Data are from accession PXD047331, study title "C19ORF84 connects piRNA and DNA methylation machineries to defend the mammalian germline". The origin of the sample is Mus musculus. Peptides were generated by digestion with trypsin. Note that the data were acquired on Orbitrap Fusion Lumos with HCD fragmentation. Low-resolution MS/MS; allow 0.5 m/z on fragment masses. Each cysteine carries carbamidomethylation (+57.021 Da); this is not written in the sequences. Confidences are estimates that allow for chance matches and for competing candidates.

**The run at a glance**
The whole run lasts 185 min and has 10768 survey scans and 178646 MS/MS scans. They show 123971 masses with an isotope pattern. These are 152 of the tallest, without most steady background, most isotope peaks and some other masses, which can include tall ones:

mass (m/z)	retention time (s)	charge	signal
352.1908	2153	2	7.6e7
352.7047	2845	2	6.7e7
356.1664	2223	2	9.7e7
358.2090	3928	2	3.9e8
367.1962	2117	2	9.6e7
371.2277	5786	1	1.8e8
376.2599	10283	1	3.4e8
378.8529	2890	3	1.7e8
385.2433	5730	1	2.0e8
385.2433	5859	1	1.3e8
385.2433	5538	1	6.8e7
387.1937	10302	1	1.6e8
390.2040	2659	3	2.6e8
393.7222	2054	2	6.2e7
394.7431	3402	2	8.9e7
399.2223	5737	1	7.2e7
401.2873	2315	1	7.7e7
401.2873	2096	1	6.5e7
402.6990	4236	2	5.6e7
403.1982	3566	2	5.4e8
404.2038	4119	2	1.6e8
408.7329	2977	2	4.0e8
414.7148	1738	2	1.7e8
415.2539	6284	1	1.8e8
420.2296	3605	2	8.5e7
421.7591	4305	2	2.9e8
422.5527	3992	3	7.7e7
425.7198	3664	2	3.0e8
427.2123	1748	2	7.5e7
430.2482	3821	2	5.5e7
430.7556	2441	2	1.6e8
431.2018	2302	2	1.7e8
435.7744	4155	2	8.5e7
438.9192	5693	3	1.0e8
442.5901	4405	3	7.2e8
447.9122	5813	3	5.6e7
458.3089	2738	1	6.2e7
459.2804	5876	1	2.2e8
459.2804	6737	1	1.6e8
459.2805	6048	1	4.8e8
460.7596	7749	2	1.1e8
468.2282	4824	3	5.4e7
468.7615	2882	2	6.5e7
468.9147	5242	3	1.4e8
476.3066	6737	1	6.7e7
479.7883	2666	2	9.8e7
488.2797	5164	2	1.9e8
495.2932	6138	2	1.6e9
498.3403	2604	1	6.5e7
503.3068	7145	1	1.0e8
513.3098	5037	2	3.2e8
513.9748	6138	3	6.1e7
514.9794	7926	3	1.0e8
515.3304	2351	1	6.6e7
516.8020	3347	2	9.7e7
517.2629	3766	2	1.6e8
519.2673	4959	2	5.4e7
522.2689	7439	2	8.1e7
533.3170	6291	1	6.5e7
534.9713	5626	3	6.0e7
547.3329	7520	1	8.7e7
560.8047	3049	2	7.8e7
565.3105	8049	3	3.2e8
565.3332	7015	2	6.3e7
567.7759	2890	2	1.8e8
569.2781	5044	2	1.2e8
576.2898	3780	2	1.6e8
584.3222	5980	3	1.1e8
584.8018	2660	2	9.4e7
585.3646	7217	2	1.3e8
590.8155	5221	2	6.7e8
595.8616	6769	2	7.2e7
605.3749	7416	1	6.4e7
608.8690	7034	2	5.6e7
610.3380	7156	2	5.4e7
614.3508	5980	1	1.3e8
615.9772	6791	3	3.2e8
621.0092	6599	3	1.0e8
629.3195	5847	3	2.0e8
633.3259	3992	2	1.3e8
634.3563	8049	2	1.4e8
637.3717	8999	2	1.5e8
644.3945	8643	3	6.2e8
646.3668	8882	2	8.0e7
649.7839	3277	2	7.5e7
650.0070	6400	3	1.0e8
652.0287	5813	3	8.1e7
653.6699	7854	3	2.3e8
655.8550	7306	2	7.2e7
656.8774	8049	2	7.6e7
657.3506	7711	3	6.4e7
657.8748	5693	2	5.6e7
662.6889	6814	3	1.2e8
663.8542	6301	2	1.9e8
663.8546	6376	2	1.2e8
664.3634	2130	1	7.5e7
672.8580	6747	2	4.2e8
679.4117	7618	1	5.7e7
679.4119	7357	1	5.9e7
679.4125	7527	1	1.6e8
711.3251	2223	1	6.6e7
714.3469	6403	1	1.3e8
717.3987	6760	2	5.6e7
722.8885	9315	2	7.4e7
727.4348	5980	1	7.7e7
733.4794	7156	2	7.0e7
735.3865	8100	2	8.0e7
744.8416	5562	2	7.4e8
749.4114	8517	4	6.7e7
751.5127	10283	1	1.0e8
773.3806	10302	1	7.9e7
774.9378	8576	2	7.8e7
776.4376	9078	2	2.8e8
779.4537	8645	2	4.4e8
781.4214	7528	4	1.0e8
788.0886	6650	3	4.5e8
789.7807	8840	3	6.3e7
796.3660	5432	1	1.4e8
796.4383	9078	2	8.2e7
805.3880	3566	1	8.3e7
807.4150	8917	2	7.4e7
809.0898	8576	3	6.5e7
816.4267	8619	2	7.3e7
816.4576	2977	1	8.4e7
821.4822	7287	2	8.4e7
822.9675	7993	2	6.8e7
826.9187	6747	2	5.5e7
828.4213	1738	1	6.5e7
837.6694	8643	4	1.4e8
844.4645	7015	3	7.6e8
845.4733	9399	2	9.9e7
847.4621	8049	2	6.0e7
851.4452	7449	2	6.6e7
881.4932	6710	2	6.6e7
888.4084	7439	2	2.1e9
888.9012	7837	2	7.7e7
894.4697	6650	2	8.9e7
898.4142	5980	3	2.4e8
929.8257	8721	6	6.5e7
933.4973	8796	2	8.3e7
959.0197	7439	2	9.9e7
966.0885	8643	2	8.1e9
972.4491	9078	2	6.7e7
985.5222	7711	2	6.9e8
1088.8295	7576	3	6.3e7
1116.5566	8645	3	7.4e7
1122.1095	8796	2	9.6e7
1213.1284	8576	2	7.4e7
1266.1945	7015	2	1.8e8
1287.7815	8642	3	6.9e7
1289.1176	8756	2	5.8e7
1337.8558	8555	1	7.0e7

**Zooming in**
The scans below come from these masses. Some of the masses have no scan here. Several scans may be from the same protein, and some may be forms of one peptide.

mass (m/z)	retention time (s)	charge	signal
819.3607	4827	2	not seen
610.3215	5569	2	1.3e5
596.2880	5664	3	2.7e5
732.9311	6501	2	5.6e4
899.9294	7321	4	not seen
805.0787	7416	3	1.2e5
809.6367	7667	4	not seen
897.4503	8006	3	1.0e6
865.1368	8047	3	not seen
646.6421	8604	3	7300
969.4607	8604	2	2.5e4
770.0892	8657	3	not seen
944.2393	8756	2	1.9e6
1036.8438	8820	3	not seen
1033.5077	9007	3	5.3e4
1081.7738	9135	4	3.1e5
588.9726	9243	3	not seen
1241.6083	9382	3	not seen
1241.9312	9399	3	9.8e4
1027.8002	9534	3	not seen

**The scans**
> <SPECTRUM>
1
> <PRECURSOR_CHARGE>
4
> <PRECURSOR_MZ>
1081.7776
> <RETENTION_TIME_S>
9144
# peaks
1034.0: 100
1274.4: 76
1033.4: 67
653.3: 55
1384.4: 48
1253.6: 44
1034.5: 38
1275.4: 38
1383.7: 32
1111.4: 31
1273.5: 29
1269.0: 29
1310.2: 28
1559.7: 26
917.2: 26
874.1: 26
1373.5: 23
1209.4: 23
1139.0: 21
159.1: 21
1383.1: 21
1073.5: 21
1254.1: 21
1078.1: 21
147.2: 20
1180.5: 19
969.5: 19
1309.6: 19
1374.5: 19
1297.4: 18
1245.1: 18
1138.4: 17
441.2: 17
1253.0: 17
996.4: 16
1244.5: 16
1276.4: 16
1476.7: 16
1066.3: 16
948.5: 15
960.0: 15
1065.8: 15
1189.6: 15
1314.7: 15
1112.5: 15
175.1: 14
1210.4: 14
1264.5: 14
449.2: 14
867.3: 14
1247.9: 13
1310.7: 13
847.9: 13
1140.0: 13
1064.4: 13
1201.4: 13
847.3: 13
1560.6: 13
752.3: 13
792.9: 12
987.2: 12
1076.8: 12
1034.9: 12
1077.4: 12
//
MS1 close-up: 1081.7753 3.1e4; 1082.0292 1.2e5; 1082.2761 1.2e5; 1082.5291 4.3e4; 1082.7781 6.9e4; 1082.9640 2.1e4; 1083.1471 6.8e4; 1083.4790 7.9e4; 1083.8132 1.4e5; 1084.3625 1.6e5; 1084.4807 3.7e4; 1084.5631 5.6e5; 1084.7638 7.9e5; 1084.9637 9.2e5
Ranked matches:
1) TQLEHILLRPDTYIGSVEPLTQLM(ox)WVYDEDVGM(ox)NCR [confident]
Peak assignments:
159.1	W immonium
175.1	y1+
449.2	y3+
653.3	y5+
752.3	y6+
867.3	y7+
948.5	b8+
996.4	y8+
1034.0	b18++
1077.4	parent-H2O++++
1111.4	y9+
1112.5	y9+ isotope
1139.0	b20++
1189.6	b21++
1253.6	b22++
1274.4	y10+
1275.4	y10+ isotope
1310.2	b23++
1373.5	y11+
1374.5	y11+ isotope
1383.7	b24++
1384.4	b35+++
1476.7	b25++
1559.7	y12+
1560.6	y12+ isotope

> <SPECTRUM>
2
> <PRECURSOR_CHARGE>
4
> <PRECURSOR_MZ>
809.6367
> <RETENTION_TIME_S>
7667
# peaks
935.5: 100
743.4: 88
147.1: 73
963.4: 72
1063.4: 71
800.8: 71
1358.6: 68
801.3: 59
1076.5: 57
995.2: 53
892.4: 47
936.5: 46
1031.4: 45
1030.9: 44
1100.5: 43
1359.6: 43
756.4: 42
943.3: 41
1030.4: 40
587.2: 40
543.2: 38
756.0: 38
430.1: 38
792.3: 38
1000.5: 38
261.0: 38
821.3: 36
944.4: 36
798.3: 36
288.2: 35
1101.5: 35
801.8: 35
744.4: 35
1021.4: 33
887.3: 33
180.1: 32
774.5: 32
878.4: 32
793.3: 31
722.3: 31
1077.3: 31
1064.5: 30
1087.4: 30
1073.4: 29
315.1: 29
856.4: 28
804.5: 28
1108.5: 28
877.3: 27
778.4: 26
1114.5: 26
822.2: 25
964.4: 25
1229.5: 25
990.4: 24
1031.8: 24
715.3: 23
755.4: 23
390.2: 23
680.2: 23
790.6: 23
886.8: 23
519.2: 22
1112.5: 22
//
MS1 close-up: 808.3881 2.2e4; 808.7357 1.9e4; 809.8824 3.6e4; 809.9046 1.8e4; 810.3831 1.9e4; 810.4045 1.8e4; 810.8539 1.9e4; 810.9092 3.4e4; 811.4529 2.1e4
Ranked matches:
1) DKEEKEPPM(ox)EEDIGETDALQGYQWLLR [confident]
Peak assignments:
288.2	y2+
587.2	y4+
680.2	b11++
715.3	y5+
856.4	b7+
878.4	y6+
887.3	b15++
935.5	y7+
936.5	y7+ isotope
1021.4	b26+++ or b18-H2O++
1030.9	b18++
1063.4	y8+
1064.5	y8+ isotope
1087.4	b19++
1100.5	b9+
1101.5	b9+ isotope
1229.5	b10+
1358.6	b11+
1359.6	b11+ isotope

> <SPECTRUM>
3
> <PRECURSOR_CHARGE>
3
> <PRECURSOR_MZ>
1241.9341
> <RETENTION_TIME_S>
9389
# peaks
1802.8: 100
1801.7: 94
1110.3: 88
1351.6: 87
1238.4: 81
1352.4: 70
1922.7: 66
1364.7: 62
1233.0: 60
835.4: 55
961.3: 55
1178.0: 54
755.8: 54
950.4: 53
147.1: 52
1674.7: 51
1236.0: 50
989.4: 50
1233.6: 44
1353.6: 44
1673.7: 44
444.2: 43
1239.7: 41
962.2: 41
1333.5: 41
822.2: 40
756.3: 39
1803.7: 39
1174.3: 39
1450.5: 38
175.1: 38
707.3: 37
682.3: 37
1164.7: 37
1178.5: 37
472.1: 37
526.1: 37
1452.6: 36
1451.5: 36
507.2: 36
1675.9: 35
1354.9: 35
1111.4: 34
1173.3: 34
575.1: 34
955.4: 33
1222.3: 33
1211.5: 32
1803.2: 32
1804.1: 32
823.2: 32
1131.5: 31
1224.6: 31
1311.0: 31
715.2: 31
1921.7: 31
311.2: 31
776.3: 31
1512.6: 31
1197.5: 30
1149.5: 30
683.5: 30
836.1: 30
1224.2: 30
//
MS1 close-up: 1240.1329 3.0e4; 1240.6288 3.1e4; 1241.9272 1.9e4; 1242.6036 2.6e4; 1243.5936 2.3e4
Ranked matches:
1) HLFQPVISQVVDFYQPTCIVLQCGADSLGCDR as its M+1 isotope [confident]
Peak assignments:
175.1	y1+
507.2	y4+
526.1	b4+
682.3	b12++
707.3	y6+
755.8	b13++
822.2	y7+
835.4	b7+
950.4	y9+
961.3	y17++
1110.3	y10+
1111.4	y10+ isotope
1149.5	b10+
1238.4	y11+
1351.6	y12+
1450.5	y13+
1451.5	y13+ isotope
1673.7	b14+
1674.7	b14+ isotope
1801.7	b15+
1802.8	b15+ isotope
1921.7	y17+

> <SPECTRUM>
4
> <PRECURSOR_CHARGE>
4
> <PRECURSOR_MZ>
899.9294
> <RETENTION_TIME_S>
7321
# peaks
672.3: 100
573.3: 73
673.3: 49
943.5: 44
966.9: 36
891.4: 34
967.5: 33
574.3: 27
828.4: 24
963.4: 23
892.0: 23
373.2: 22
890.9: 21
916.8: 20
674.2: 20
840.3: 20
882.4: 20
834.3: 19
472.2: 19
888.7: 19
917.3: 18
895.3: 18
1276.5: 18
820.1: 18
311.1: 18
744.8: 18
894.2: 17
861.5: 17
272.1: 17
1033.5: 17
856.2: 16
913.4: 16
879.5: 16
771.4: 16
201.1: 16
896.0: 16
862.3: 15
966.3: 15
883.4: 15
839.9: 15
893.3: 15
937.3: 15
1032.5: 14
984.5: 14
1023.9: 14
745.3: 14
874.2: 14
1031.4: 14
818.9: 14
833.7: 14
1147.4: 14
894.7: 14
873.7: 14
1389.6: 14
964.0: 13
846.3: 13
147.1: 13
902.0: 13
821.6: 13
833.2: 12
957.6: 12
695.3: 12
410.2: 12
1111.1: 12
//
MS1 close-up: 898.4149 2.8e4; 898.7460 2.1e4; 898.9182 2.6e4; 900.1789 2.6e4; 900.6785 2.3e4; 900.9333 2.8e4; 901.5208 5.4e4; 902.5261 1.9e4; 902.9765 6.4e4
Ranked matches:
1) FDDNSIQLFGPGIQPHHCDLTNM(ox)DGVVTVTPR [probable]
Peak assignments:
272.1	y2+
373.2	y3+
472.2	y4+
573.3	y5+
574.3	y5+ isotope
672.3	y6+
673.3	y6+ isotope
771.4	y7+
828.4	y8+
839.9	y23+++
895.3	parent-H2O++++
943.5	y9+
984.5	y17++
1032.5	b18++
1033.5	y18++

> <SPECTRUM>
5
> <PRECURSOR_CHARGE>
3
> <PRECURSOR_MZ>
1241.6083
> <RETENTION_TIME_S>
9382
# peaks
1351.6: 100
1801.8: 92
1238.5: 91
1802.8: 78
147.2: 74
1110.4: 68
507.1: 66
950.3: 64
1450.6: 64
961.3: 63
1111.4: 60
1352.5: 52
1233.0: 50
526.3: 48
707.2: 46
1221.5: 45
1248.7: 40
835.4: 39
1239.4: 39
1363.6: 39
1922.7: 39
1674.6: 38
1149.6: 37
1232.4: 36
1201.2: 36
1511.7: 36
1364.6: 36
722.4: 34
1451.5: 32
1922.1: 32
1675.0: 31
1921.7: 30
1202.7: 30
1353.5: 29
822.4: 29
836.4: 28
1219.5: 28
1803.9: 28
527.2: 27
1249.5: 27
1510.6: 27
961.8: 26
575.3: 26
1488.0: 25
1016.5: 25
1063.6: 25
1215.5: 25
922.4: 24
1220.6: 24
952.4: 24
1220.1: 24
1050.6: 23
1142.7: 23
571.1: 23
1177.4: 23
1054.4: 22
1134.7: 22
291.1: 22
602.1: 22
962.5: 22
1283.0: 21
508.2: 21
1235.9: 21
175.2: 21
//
Ranked matches:
1) HLFQPVISQVVDFYQPTCIVLQCGADSLGCDR [probable]
Peak assignments:
175.2	y1+
507.1	y4+
575.3	b10++
602.1	y5-H2O+
707.2	y6+
722.4	b6+
822.4	y7+
835.4	b7+
922.4	b8+
950.3	y9+
952.4	y17-H2O++
961.3	y17++
1016.5	y18-H2O++
1050.6	b9+
1110.4	y10+
1111.4	y10+ isotope
1149.6	b10+
1177.4	b20-H2O++
1238.5	y11+
1239.4	y11+ isotope
1248.7	b11+
1249.5	b11+ isotope
1351.6	y12+
1352.5	y12+ isotope
1363.6	b12+
1364.6	b12+ isotope
1450.6	y13+
1451.5	y13+ isotope
1801.8	b15+
1802.8	b15+ isotope
1921.7	y17+

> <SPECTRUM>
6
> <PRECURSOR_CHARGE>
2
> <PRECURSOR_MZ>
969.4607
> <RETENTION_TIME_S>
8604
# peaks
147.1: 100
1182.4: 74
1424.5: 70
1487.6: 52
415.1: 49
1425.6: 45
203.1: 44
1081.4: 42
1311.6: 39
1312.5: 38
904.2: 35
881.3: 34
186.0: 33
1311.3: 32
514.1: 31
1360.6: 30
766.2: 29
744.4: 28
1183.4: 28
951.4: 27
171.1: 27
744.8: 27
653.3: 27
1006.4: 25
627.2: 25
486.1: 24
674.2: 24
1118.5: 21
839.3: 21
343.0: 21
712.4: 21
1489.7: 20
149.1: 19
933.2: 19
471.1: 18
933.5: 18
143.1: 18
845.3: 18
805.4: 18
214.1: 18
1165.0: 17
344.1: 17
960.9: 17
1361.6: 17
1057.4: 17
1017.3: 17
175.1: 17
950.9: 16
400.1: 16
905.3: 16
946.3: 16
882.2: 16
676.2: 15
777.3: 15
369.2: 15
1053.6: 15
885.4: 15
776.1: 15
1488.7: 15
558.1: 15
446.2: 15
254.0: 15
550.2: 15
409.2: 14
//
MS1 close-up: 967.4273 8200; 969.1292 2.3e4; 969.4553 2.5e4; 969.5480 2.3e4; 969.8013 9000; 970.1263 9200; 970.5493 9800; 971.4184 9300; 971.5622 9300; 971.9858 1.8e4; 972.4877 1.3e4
Ranked matches:
1) AVEDVLETLSDIDEM(ox)SR [probable]
Peak assignments:
143.1	a2+
171.1	b2+
175.1	y1+
409.2	y3+
415.1	b4+
486.1	a5+
514.1	b5+
627.2	b6+
653.3	y5+
766.2	y6+
839.3	b8-H2O+
881.3	y7+
882.2	y7+ isotope
1057.4	b10+
1081.4	y9+
1182.4	y10+
1183.4	y10+ isotope
1311.6	y11+
1312.5	y11+ isotope
1424.5	y12+
1425.6	y12+ isotope

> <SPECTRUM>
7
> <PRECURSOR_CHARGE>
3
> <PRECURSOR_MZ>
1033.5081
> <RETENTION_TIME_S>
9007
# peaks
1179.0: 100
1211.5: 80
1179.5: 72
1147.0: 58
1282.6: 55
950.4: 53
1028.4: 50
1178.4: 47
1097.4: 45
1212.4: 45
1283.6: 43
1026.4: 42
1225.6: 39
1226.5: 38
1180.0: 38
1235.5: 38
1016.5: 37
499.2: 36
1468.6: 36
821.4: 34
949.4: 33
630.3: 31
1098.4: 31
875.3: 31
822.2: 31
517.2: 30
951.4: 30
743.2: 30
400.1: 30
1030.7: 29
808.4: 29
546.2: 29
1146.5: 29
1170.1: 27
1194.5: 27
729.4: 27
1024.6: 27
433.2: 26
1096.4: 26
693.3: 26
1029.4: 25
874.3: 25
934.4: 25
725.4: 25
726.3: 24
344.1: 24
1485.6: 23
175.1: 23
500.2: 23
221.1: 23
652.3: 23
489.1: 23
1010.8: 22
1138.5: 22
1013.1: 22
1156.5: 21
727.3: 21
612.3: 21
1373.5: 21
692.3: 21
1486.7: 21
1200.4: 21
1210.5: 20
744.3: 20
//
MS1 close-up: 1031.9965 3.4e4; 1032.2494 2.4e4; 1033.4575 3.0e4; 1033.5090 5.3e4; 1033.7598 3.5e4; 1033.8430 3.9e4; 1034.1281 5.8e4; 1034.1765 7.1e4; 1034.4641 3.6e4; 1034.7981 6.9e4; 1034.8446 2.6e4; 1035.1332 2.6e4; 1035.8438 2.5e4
Ranked matches:
1) DSNTVLLPSNPSDVTSM(ox)VAQAM(ox)GVYGALTK [probable]
Peak assignments:
175.1	a2+
344.1	y3-NH3+
400.1	b4-H2O+
489.1	y5+ or a5+
499.2	b5-H2O+
517.2	b5+
612.3	b6-H2O+
630.3	b6+
652.3	y6+
725.4	b7-H2O+
743.2	b7+
808.4	y8+
1026.4	y10+
1138.5	b11+
1146.5	b22++
1179.0	y23++
1225.6	y12+ or b12+
1235.5	y24++

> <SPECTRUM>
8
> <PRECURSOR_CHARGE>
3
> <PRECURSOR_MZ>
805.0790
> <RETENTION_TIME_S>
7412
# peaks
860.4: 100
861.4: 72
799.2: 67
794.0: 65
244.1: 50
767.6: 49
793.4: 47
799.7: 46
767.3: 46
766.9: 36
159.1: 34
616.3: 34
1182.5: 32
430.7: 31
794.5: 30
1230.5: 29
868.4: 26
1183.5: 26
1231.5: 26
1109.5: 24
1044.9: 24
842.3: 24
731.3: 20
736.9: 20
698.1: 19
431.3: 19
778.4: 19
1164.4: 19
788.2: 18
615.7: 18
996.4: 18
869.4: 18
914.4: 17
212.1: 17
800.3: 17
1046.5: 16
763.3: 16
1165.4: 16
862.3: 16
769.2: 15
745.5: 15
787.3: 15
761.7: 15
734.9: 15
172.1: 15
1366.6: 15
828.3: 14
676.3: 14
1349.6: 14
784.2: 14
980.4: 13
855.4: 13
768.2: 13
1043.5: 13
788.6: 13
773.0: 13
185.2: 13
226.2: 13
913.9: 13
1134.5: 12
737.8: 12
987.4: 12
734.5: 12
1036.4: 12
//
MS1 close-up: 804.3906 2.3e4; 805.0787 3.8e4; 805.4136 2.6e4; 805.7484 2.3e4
Ranked matches:
1) NPNNM(ox)QILYTVLQHSSELAPK [confident]
Peak assignments:
212.1	b2+
226.2	y2-H2O+
244.1	y2+
698.1	b6-NH3+
731.3	y7+
734.9	y19+++
736.9	y13++
767.3	y20+++
793.4	y14++
799.2	parent-H2O+++
828.3	b7+
842.3	b14++
868.4	y8+
869.4	y8+ isotope
914.4	y16++
987.4	y17++
996.4	y9+
1044.9	y18++
1109.5	y10+
1134.5	b20++

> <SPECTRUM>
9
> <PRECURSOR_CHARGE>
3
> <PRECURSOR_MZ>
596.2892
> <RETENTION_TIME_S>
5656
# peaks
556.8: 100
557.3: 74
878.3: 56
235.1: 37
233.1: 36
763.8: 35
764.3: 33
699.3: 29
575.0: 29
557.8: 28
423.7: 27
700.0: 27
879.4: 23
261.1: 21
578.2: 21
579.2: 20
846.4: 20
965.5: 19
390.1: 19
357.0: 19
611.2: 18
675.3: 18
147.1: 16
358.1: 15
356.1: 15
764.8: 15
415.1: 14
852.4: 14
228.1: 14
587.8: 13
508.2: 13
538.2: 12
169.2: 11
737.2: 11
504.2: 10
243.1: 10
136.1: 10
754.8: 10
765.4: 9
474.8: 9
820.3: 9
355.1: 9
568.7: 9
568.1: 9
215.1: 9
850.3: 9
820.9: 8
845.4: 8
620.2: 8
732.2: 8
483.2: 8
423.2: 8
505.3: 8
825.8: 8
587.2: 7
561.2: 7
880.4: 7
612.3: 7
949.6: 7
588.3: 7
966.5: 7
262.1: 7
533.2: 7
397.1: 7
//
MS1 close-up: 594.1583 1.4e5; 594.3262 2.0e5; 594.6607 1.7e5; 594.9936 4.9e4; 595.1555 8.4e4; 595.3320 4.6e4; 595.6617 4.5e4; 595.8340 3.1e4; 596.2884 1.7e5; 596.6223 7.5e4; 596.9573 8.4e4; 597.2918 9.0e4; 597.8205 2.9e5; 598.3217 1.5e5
Ranked matches:
1) M(ox)LEGLDPHPM(ox)LPNYK [confident]
Peak assignments:
136.1	Y immonium
147.1	y1+
233.1	a2+
243.1	b2-H2O+
261.1	b2+
390.1	b3+
504.2	y4-NH3+ or b9++
508.2	y8++
556.8	y9++
675.3	b6+
699.3	y12++
763.8	y13++
820.3	y14++
878.3	y7+
879.4	y7+ isotope

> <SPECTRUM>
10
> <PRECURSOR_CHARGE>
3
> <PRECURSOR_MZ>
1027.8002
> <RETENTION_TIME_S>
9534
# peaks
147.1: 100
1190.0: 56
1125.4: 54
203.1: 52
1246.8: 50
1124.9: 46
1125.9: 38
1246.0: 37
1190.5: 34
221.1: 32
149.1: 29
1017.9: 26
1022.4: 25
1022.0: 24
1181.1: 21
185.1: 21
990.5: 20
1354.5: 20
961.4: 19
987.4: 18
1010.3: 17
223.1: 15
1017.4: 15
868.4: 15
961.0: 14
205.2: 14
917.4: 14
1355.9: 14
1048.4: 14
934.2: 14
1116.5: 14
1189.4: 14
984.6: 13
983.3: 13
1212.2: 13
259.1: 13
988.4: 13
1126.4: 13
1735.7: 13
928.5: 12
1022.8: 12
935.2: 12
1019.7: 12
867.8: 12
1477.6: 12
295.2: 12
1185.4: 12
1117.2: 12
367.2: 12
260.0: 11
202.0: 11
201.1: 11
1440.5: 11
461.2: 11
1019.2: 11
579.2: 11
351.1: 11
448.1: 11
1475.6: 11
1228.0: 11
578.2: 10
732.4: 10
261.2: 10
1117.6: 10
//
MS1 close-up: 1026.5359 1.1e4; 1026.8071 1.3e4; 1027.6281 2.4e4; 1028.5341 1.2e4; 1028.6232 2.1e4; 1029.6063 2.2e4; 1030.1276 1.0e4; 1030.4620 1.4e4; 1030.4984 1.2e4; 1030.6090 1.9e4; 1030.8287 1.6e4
Ranked matches:
1) NSGDGCLESQLSVFLDEICHETELSNK [confident]
Peak assignments:
147.1	y1+
185.1	b2-NH3+
202.0	b2+
259.1	b3+
461.2	y4+
579.2	y14+++
868.4	y14++
917.4	y15++ or b17-H2O++
961.0	y16++ or y25+++
983.3	b18++
1017.9	y17++
1022.0	parent-H2O+++
1048.4	b10+
1125.4	y19++
1190.0	y20++
1246.0	y21++
1246.8	b22++
1354.5	y23++
1440.5	y25++

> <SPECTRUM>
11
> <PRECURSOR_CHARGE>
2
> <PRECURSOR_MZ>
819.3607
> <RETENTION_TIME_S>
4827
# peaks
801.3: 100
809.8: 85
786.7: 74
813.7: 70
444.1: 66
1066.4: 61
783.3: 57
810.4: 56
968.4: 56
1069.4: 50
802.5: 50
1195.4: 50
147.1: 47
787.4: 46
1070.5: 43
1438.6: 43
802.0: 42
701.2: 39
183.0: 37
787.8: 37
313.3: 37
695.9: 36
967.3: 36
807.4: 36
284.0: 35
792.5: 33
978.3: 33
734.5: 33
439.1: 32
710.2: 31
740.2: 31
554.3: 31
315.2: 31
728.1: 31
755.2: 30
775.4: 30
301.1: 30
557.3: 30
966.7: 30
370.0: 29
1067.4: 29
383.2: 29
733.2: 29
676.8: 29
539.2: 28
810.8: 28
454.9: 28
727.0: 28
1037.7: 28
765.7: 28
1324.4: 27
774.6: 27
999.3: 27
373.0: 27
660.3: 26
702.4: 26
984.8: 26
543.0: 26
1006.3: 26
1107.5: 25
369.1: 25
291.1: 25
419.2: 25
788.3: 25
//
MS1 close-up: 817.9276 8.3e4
Ranked matches:
1) AQDQEVCFTEEGPK [confident]
Peak assignments:
147.1	y1+
183.0	b2-NH3+
301.1	y3+
315.2	b3+
554.3	b5-H2O+
660.3	y6+
807.4	y7+
810.4	parent-H2O++
967.3	y8+
978.3	b8+
1066.4	y9+
1067.4	y9+ isotope
1195.4	y10+
1438.6	y12+

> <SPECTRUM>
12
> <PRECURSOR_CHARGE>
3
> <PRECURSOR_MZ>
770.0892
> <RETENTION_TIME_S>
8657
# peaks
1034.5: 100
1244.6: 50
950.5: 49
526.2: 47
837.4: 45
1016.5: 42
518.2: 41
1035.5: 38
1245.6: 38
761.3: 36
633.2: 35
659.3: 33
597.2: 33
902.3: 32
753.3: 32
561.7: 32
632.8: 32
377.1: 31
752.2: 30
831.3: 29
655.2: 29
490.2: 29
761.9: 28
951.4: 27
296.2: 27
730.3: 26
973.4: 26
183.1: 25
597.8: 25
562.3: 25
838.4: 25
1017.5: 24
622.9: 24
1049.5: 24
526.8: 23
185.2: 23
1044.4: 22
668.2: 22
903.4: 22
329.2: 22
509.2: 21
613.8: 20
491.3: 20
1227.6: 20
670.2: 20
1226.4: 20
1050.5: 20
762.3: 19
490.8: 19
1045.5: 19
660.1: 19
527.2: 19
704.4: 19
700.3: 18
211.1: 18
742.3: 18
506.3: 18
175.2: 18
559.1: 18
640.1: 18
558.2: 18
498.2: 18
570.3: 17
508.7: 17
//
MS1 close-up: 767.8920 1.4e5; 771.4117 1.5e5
Ranked matches:
1) LLQGAAAAAAAAAAAAAAATATGTAGPR [probable]
Peak assignments:
175.2	y1+
329.2	y3+
526.2	b13++ or a6+
558.2	y6+
561.7	b14++
597.2	b15++
633.2	b16++
659.3	y7+
700.3	y17++
704.4	b18++
730.3	y8+
831.3	y9+
902.3	y10+
903.4	y10+ isotope
973.4	y11+
1034.5	b13-NH3+
1035.5	b13-NH3+ isotope
1044.4	y12+

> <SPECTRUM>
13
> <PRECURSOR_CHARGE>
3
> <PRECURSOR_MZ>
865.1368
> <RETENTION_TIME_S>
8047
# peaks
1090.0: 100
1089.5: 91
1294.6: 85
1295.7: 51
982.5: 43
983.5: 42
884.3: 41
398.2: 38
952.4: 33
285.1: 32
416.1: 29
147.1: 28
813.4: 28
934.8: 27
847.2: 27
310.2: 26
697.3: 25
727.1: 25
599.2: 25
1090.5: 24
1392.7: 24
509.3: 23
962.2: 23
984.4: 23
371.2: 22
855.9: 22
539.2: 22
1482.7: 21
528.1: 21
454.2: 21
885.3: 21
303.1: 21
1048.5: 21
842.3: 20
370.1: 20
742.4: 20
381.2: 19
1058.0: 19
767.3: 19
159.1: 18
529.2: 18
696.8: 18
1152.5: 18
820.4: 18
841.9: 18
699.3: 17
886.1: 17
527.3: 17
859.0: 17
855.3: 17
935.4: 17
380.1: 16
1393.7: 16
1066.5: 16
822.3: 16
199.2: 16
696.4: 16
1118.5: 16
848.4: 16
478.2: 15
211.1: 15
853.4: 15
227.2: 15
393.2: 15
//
Ranked matches:
1) SAGSLPLVSVSLSTPLTVADVAPHM(ox)K [confident]
Peak assignments:
147.1	y1+
159.1	b2+
285.1	b4-H2O+
303.1	b4+
398.2	b5-H2O+
416.1	b5+
528.1	y4+
599.2	y5+
699.3	b15++
813.4	y7+
842.3	y16++
855.3	b18++
884.3	y8+
885.3	y8+ isotope
934.8	y18++
983.5	y9+
1066.5	y10-H2O+
1090.0	y21++
1294.6	y12+
1295.7	y12+ isotope
1482.7	y14+

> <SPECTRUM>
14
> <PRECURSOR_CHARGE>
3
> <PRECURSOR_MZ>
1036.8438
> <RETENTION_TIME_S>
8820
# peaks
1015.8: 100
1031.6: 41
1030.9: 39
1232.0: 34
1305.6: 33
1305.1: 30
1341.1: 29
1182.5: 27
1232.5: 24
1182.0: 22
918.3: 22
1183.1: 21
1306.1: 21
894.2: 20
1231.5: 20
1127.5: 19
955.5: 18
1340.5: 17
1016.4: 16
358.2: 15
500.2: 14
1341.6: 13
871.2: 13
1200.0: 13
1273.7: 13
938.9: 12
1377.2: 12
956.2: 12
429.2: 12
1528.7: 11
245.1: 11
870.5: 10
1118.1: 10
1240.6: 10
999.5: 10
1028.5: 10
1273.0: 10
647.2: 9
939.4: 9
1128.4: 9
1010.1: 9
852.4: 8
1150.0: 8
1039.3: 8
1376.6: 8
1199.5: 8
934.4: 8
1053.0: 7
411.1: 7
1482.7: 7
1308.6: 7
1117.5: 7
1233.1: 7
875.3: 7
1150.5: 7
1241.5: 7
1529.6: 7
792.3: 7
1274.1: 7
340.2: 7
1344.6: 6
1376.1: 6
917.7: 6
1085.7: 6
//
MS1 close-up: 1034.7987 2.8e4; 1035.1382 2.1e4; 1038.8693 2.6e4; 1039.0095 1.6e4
Ranked matches:
1) EDLAAFVEELDKVEAQEREDILAGM(ox)SGK [probable]
Peak assignments:
245.1	b2+
358.2	b3+
411.1	b4-H2O+
429.2	b4+
500.2	b5+
647.2	b6+
792.3	y8+
870.5	y23+++
875.3	b8+
894.2	y24+++ or b16++
938.9	y17++
955.5	y26+++
1028.5	b18-NH3++ or b18-H2O++
1030.9	parent-H2O+++
1053.0	y19++
1150.0	b20-H2O++
1182.5	y21++
1232.0	y22++
1232.5	b11+
1305.6	y23++
1341.1	y24++
1376.6	y25++

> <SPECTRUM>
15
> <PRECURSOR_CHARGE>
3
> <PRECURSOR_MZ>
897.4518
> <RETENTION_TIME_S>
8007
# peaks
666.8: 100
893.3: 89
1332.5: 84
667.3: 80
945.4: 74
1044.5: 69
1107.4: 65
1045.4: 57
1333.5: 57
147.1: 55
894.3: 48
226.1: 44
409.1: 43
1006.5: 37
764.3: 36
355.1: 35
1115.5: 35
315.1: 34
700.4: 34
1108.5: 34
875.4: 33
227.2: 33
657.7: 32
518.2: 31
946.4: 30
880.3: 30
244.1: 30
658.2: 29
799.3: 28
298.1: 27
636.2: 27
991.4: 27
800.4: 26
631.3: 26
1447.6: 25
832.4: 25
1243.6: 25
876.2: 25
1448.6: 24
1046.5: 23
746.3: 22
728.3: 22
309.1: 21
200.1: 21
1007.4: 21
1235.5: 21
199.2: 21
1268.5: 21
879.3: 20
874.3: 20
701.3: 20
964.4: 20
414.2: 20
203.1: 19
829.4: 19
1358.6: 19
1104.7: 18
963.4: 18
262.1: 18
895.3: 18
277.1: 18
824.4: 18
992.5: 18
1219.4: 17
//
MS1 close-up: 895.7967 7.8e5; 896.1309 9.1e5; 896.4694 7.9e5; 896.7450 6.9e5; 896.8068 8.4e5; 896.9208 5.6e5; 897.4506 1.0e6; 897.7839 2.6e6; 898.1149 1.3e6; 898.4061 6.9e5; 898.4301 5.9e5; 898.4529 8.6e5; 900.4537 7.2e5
Ranked matches:
1) LLQYLDQAVAQDPQTLEQNIM(ox)DK [confident]
Peak assignments:
147.1	y1+
199.2	a2+
244.1	y2-H2O+
262.1	y2+
355.1	b3+
409.1	y3+
518.2	b4+
631.3	b5+
636.2	y5+
658.2	y11-NH3++ or y11-H2O++
666.8	y11++
728.3	b6-H2O+ or b13++
746.3	b6+
764.3	y6+
824.4	y14++
874.3	b7+
893.3	y7+
894.3	y7+ isotope
945.4	b8+
946.4	b8+ isotope
1006.5	y8+
1007.4	y8+ isotope
1044.5	b9+
1045.4	b9+ isotope
1107.4	y9+
1108.5	y9+ isotope
1115.5	b10+
1235.5	y10+
1243.6	b11+
1332.5	y11+
1333.5	y11+ isotope
1358.6	b12+
1447.6	y12+
1448.6	y12+ isotope

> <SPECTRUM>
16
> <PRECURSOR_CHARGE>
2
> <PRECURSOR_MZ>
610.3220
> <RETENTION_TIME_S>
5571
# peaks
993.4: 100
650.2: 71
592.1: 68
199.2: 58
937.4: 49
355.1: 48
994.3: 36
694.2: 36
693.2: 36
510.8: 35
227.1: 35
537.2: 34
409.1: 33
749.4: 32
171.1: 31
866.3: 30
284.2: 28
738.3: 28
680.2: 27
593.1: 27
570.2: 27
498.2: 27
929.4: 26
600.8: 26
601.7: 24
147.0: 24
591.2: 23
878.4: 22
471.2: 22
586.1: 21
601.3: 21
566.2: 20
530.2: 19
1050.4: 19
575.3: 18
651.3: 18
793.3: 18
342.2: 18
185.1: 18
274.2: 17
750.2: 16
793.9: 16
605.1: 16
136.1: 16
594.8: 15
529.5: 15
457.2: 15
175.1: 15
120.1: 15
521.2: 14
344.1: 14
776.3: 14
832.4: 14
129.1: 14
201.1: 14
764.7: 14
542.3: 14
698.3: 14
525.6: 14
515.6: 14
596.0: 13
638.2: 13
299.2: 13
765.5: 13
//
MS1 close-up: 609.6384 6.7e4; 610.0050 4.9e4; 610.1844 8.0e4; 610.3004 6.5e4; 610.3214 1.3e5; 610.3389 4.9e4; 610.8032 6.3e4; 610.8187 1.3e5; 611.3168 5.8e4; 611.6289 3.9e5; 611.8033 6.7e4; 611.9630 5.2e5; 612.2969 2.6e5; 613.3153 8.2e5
Ranked matches:
1) LLDEVIQSM(ox)R [confident]
Peak assignments:
175.1	y1+
199.2	a2+
227.1	b2+
342.2	b3+
409.1	y3+
471.2	b4+
537.2	y4+
570.2	b5+
601.3	parent-H2O++
650.2	y5+
651.3	y5+ isotope
749.4	y6+
750.2	y6+ isotope
793.3	b7-H2O+
878.4	y7+
993.4	y8+
994.3	y8+ isotope

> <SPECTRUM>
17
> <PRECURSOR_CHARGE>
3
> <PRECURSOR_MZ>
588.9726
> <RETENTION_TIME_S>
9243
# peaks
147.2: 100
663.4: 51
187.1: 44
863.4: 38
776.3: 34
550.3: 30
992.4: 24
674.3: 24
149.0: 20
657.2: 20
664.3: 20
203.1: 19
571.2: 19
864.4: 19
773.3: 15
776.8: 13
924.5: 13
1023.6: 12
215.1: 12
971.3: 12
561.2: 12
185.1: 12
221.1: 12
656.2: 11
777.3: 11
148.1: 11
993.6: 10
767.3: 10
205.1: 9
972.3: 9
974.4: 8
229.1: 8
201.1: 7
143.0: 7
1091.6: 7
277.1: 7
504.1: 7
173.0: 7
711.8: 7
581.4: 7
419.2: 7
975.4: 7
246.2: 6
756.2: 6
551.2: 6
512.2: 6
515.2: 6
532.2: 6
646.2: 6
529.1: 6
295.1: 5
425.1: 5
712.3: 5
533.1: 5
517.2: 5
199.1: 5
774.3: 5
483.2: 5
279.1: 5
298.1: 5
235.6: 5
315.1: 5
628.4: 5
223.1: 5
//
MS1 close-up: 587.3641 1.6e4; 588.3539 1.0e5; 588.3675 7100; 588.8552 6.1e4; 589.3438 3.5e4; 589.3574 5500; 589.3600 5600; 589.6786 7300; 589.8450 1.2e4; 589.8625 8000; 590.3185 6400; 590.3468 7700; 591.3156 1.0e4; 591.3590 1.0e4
Ranked matches:
1) AASNCGIVESILNW(kyn)VK [probable]
Peak assignments:
143.0	b2+
147.2	y1+
229.1	y2-NH3+
246.2	y2+
419.2	y3-NH3+
504.1	b5+
550.3	y4+
551.2	y4+ isotope
561.2	b6+
656.2	b7-H2O+ or b13-H2O++
657.2	b7-NH3+
663.4	y5+
664.3	y5+ isotope
674.3	b7+
773.3	b8+
774.3	b8+ isotope
776.3	y6+
863.4	y7+
864.4	y7+ isotope
992.4	y8+
993.6	y8+ isotope
1091.6	y9+

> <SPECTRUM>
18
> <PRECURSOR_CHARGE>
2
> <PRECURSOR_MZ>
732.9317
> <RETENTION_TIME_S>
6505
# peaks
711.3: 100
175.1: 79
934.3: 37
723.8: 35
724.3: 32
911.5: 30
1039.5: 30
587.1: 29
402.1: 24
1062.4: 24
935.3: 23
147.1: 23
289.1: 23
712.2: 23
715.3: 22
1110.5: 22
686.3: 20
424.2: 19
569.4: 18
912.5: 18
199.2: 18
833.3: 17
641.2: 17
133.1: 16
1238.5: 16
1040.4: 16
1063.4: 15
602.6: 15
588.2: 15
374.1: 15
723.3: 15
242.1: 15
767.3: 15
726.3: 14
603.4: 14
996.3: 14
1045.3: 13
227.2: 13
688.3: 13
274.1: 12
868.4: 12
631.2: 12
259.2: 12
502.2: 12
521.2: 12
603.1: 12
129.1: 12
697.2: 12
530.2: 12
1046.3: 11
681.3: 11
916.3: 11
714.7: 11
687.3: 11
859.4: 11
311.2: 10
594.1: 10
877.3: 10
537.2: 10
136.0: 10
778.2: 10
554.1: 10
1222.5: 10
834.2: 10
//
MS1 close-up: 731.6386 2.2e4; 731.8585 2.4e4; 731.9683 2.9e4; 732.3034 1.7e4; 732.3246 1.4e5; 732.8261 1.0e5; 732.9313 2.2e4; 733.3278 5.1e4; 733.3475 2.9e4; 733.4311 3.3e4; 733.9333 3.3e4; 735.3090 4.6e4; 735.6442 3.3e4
Ranked matches:
1) LLGAAQSLPAPLASR [confident]
Peak assignments:
175.1	y1+
199.2	a2+
227.2	b2+
537.2	b6-NH3+
554.1	b6+
641.2	b7+
711.3	y7+
712.2	y7+ isotope
723.8	parent-H2O++
911.5	y9+
912.5	y9+ isotope
1039.5	y10+
1040.4	y10+ isotope
1110.5	y11+
1238.5	y13+

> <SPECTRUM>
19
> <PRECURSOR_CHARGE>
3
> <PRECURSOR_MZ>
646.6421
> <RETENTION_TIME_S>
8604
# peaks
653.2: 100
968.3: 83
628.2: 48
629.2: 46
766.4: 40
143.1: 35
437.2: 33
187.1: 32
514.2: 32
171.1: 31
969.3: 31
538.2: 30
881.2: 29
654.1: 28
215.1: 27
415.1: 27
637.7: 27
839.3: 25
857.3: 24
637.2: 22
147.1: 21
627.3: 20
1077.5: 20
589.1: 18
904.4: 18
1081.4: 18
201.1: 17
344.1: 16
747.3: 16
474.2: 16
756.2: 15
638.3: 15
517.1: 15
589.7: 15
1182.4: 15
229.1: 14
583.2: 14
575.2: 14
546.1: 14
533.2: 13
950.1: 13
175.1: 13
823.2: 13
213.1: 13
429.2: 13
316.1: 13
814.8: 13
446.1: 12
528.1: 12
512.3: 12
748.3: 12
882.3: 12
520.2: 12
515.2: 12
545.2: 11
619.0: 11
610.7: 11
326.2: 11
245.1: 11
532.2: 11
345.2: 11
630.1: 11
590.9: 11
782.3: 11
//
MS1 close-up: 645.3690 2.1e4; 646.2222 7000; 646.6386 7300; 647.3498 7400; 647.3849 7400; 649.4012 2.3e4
Same neutral mass as scan 6, in a different charge state and at about the same time. Recurring here: that scan's b5+, b6+, y1+, y5+, y6+, y7+, y9+ and y10+.
Ranked matches:
1) AVEDVLETLSDIDEM(ox)SR [confident]
Peak assignments:
143.1	a2+
171.1	b2+
175.1	y1+
245.1	y2-NH3+
415.1	b4+
429.2	b8++
514.2	b5+
515.2	b5+ isotope
520.2	y4-H2O+ or b10-H2O++
532.2	y9-H2O++
538.2	y4+
627.3	b6+
653.2	y5+
654.1	y5+ isotope
756.2	b7+
766.4	y6+
839.3	b8-H2O+ or b15++
857.3	b8+
881.2	y7+
968.3	y8+
969.3	y8+ isotope
1081.4	y9+
1182.4	y10+

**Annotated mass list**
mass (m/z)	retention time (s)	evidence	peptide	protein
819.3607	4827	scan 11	AQDQEVCFTEEGPK	Afp
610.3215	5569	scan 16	LLDEVIQSM(ox)R	Exosc8
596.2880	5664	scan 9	M(ox)LEGLDPHPM(ox)LPNYK	Top2b
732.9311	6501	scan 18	LLGAAQSLPAPLASR	Arx
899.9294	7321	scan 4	FDDNSIQLFGPGIQPHHCDLTNM(ox)DGVVTVTPR	Afdn
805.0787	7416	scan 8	NPNNM(ox)QILYTVLQHSSELAPK	Ints1
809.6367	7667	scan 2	DKEEKEPPM(ox)EEDIGETDALQGYQWLLR	Ints1
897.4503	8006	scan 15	LLQYLDQAVAQDPQTLEQNIM(ox)DK	Ints1
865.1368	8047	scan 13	SAGSLPLVSVSLSTPLTVADVAPHM(ox)K	Ints1
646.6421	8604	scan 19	AVEDVLETLSDIDEM(ox)SR	Ints1
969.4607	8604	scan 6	AVEDVLETLSDIDEM(ox)SR	Ints1
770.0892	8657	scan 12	LLQGAAAAAAAAAAAAAAATATGTAGPR	Arx
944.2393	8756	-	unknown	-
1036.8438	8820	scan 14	EDLAAFVEELDKVEAQEREDILAGM(ox)SGK	Top2b
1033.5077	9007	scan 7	DSNTVLLPSNPSDVTSM(ox)VAQAM(ox)GVYGALTK	Stoml2
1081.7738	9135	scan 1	TQLEHILLRPDTYIGSVEPLTQLM(ox)WVYDEDVGM(ox)NCR	Top2b
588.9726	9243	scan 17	AASNCGIVESILNW(kyn)VK	Top2b
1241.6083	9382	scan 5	HLFQPVISQVVDFYQPTCIVLQCGADSLGCDR	Hdac3
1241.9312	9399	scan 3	HLFQPVISQVVDFYQPTCIVLQCGADSLGCDR as its M+1 isotope	Hdac3
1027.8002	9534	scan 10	NSGDGCLESQLSVFLDEICHETELSNK	Afp

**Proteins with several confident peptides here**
- Scans 1, 9, 14 and 17: 4 peptides of DNA topoisomerase 2-beta (Top2b, Q64511). These scans cover residues 47-82, 410-425, 888-902 and 1175-1202 of its 1612 residues.
- Scans 2, 6, 8, 13, 15 and 19: 5 peptides of Integrator complex subunit 1 (Ints1, Q6P4S8). These scans cover residues 457-477, 1007-1033, 1263-1285, 2032-2057 and 2064-2080 of its 2195 residues.
- Scans 10 and 11: 2 peptides of Alpha-fetoprotein (Afp, P02772). These scans cover residues 77-103 and 581-594 of its 605 residues.
- Scans 12 and 18: 2 peptides of Homeobox protein ARX (Arx, O35085). These scans cover residues 43-57 and 96-123 of its 564 residues.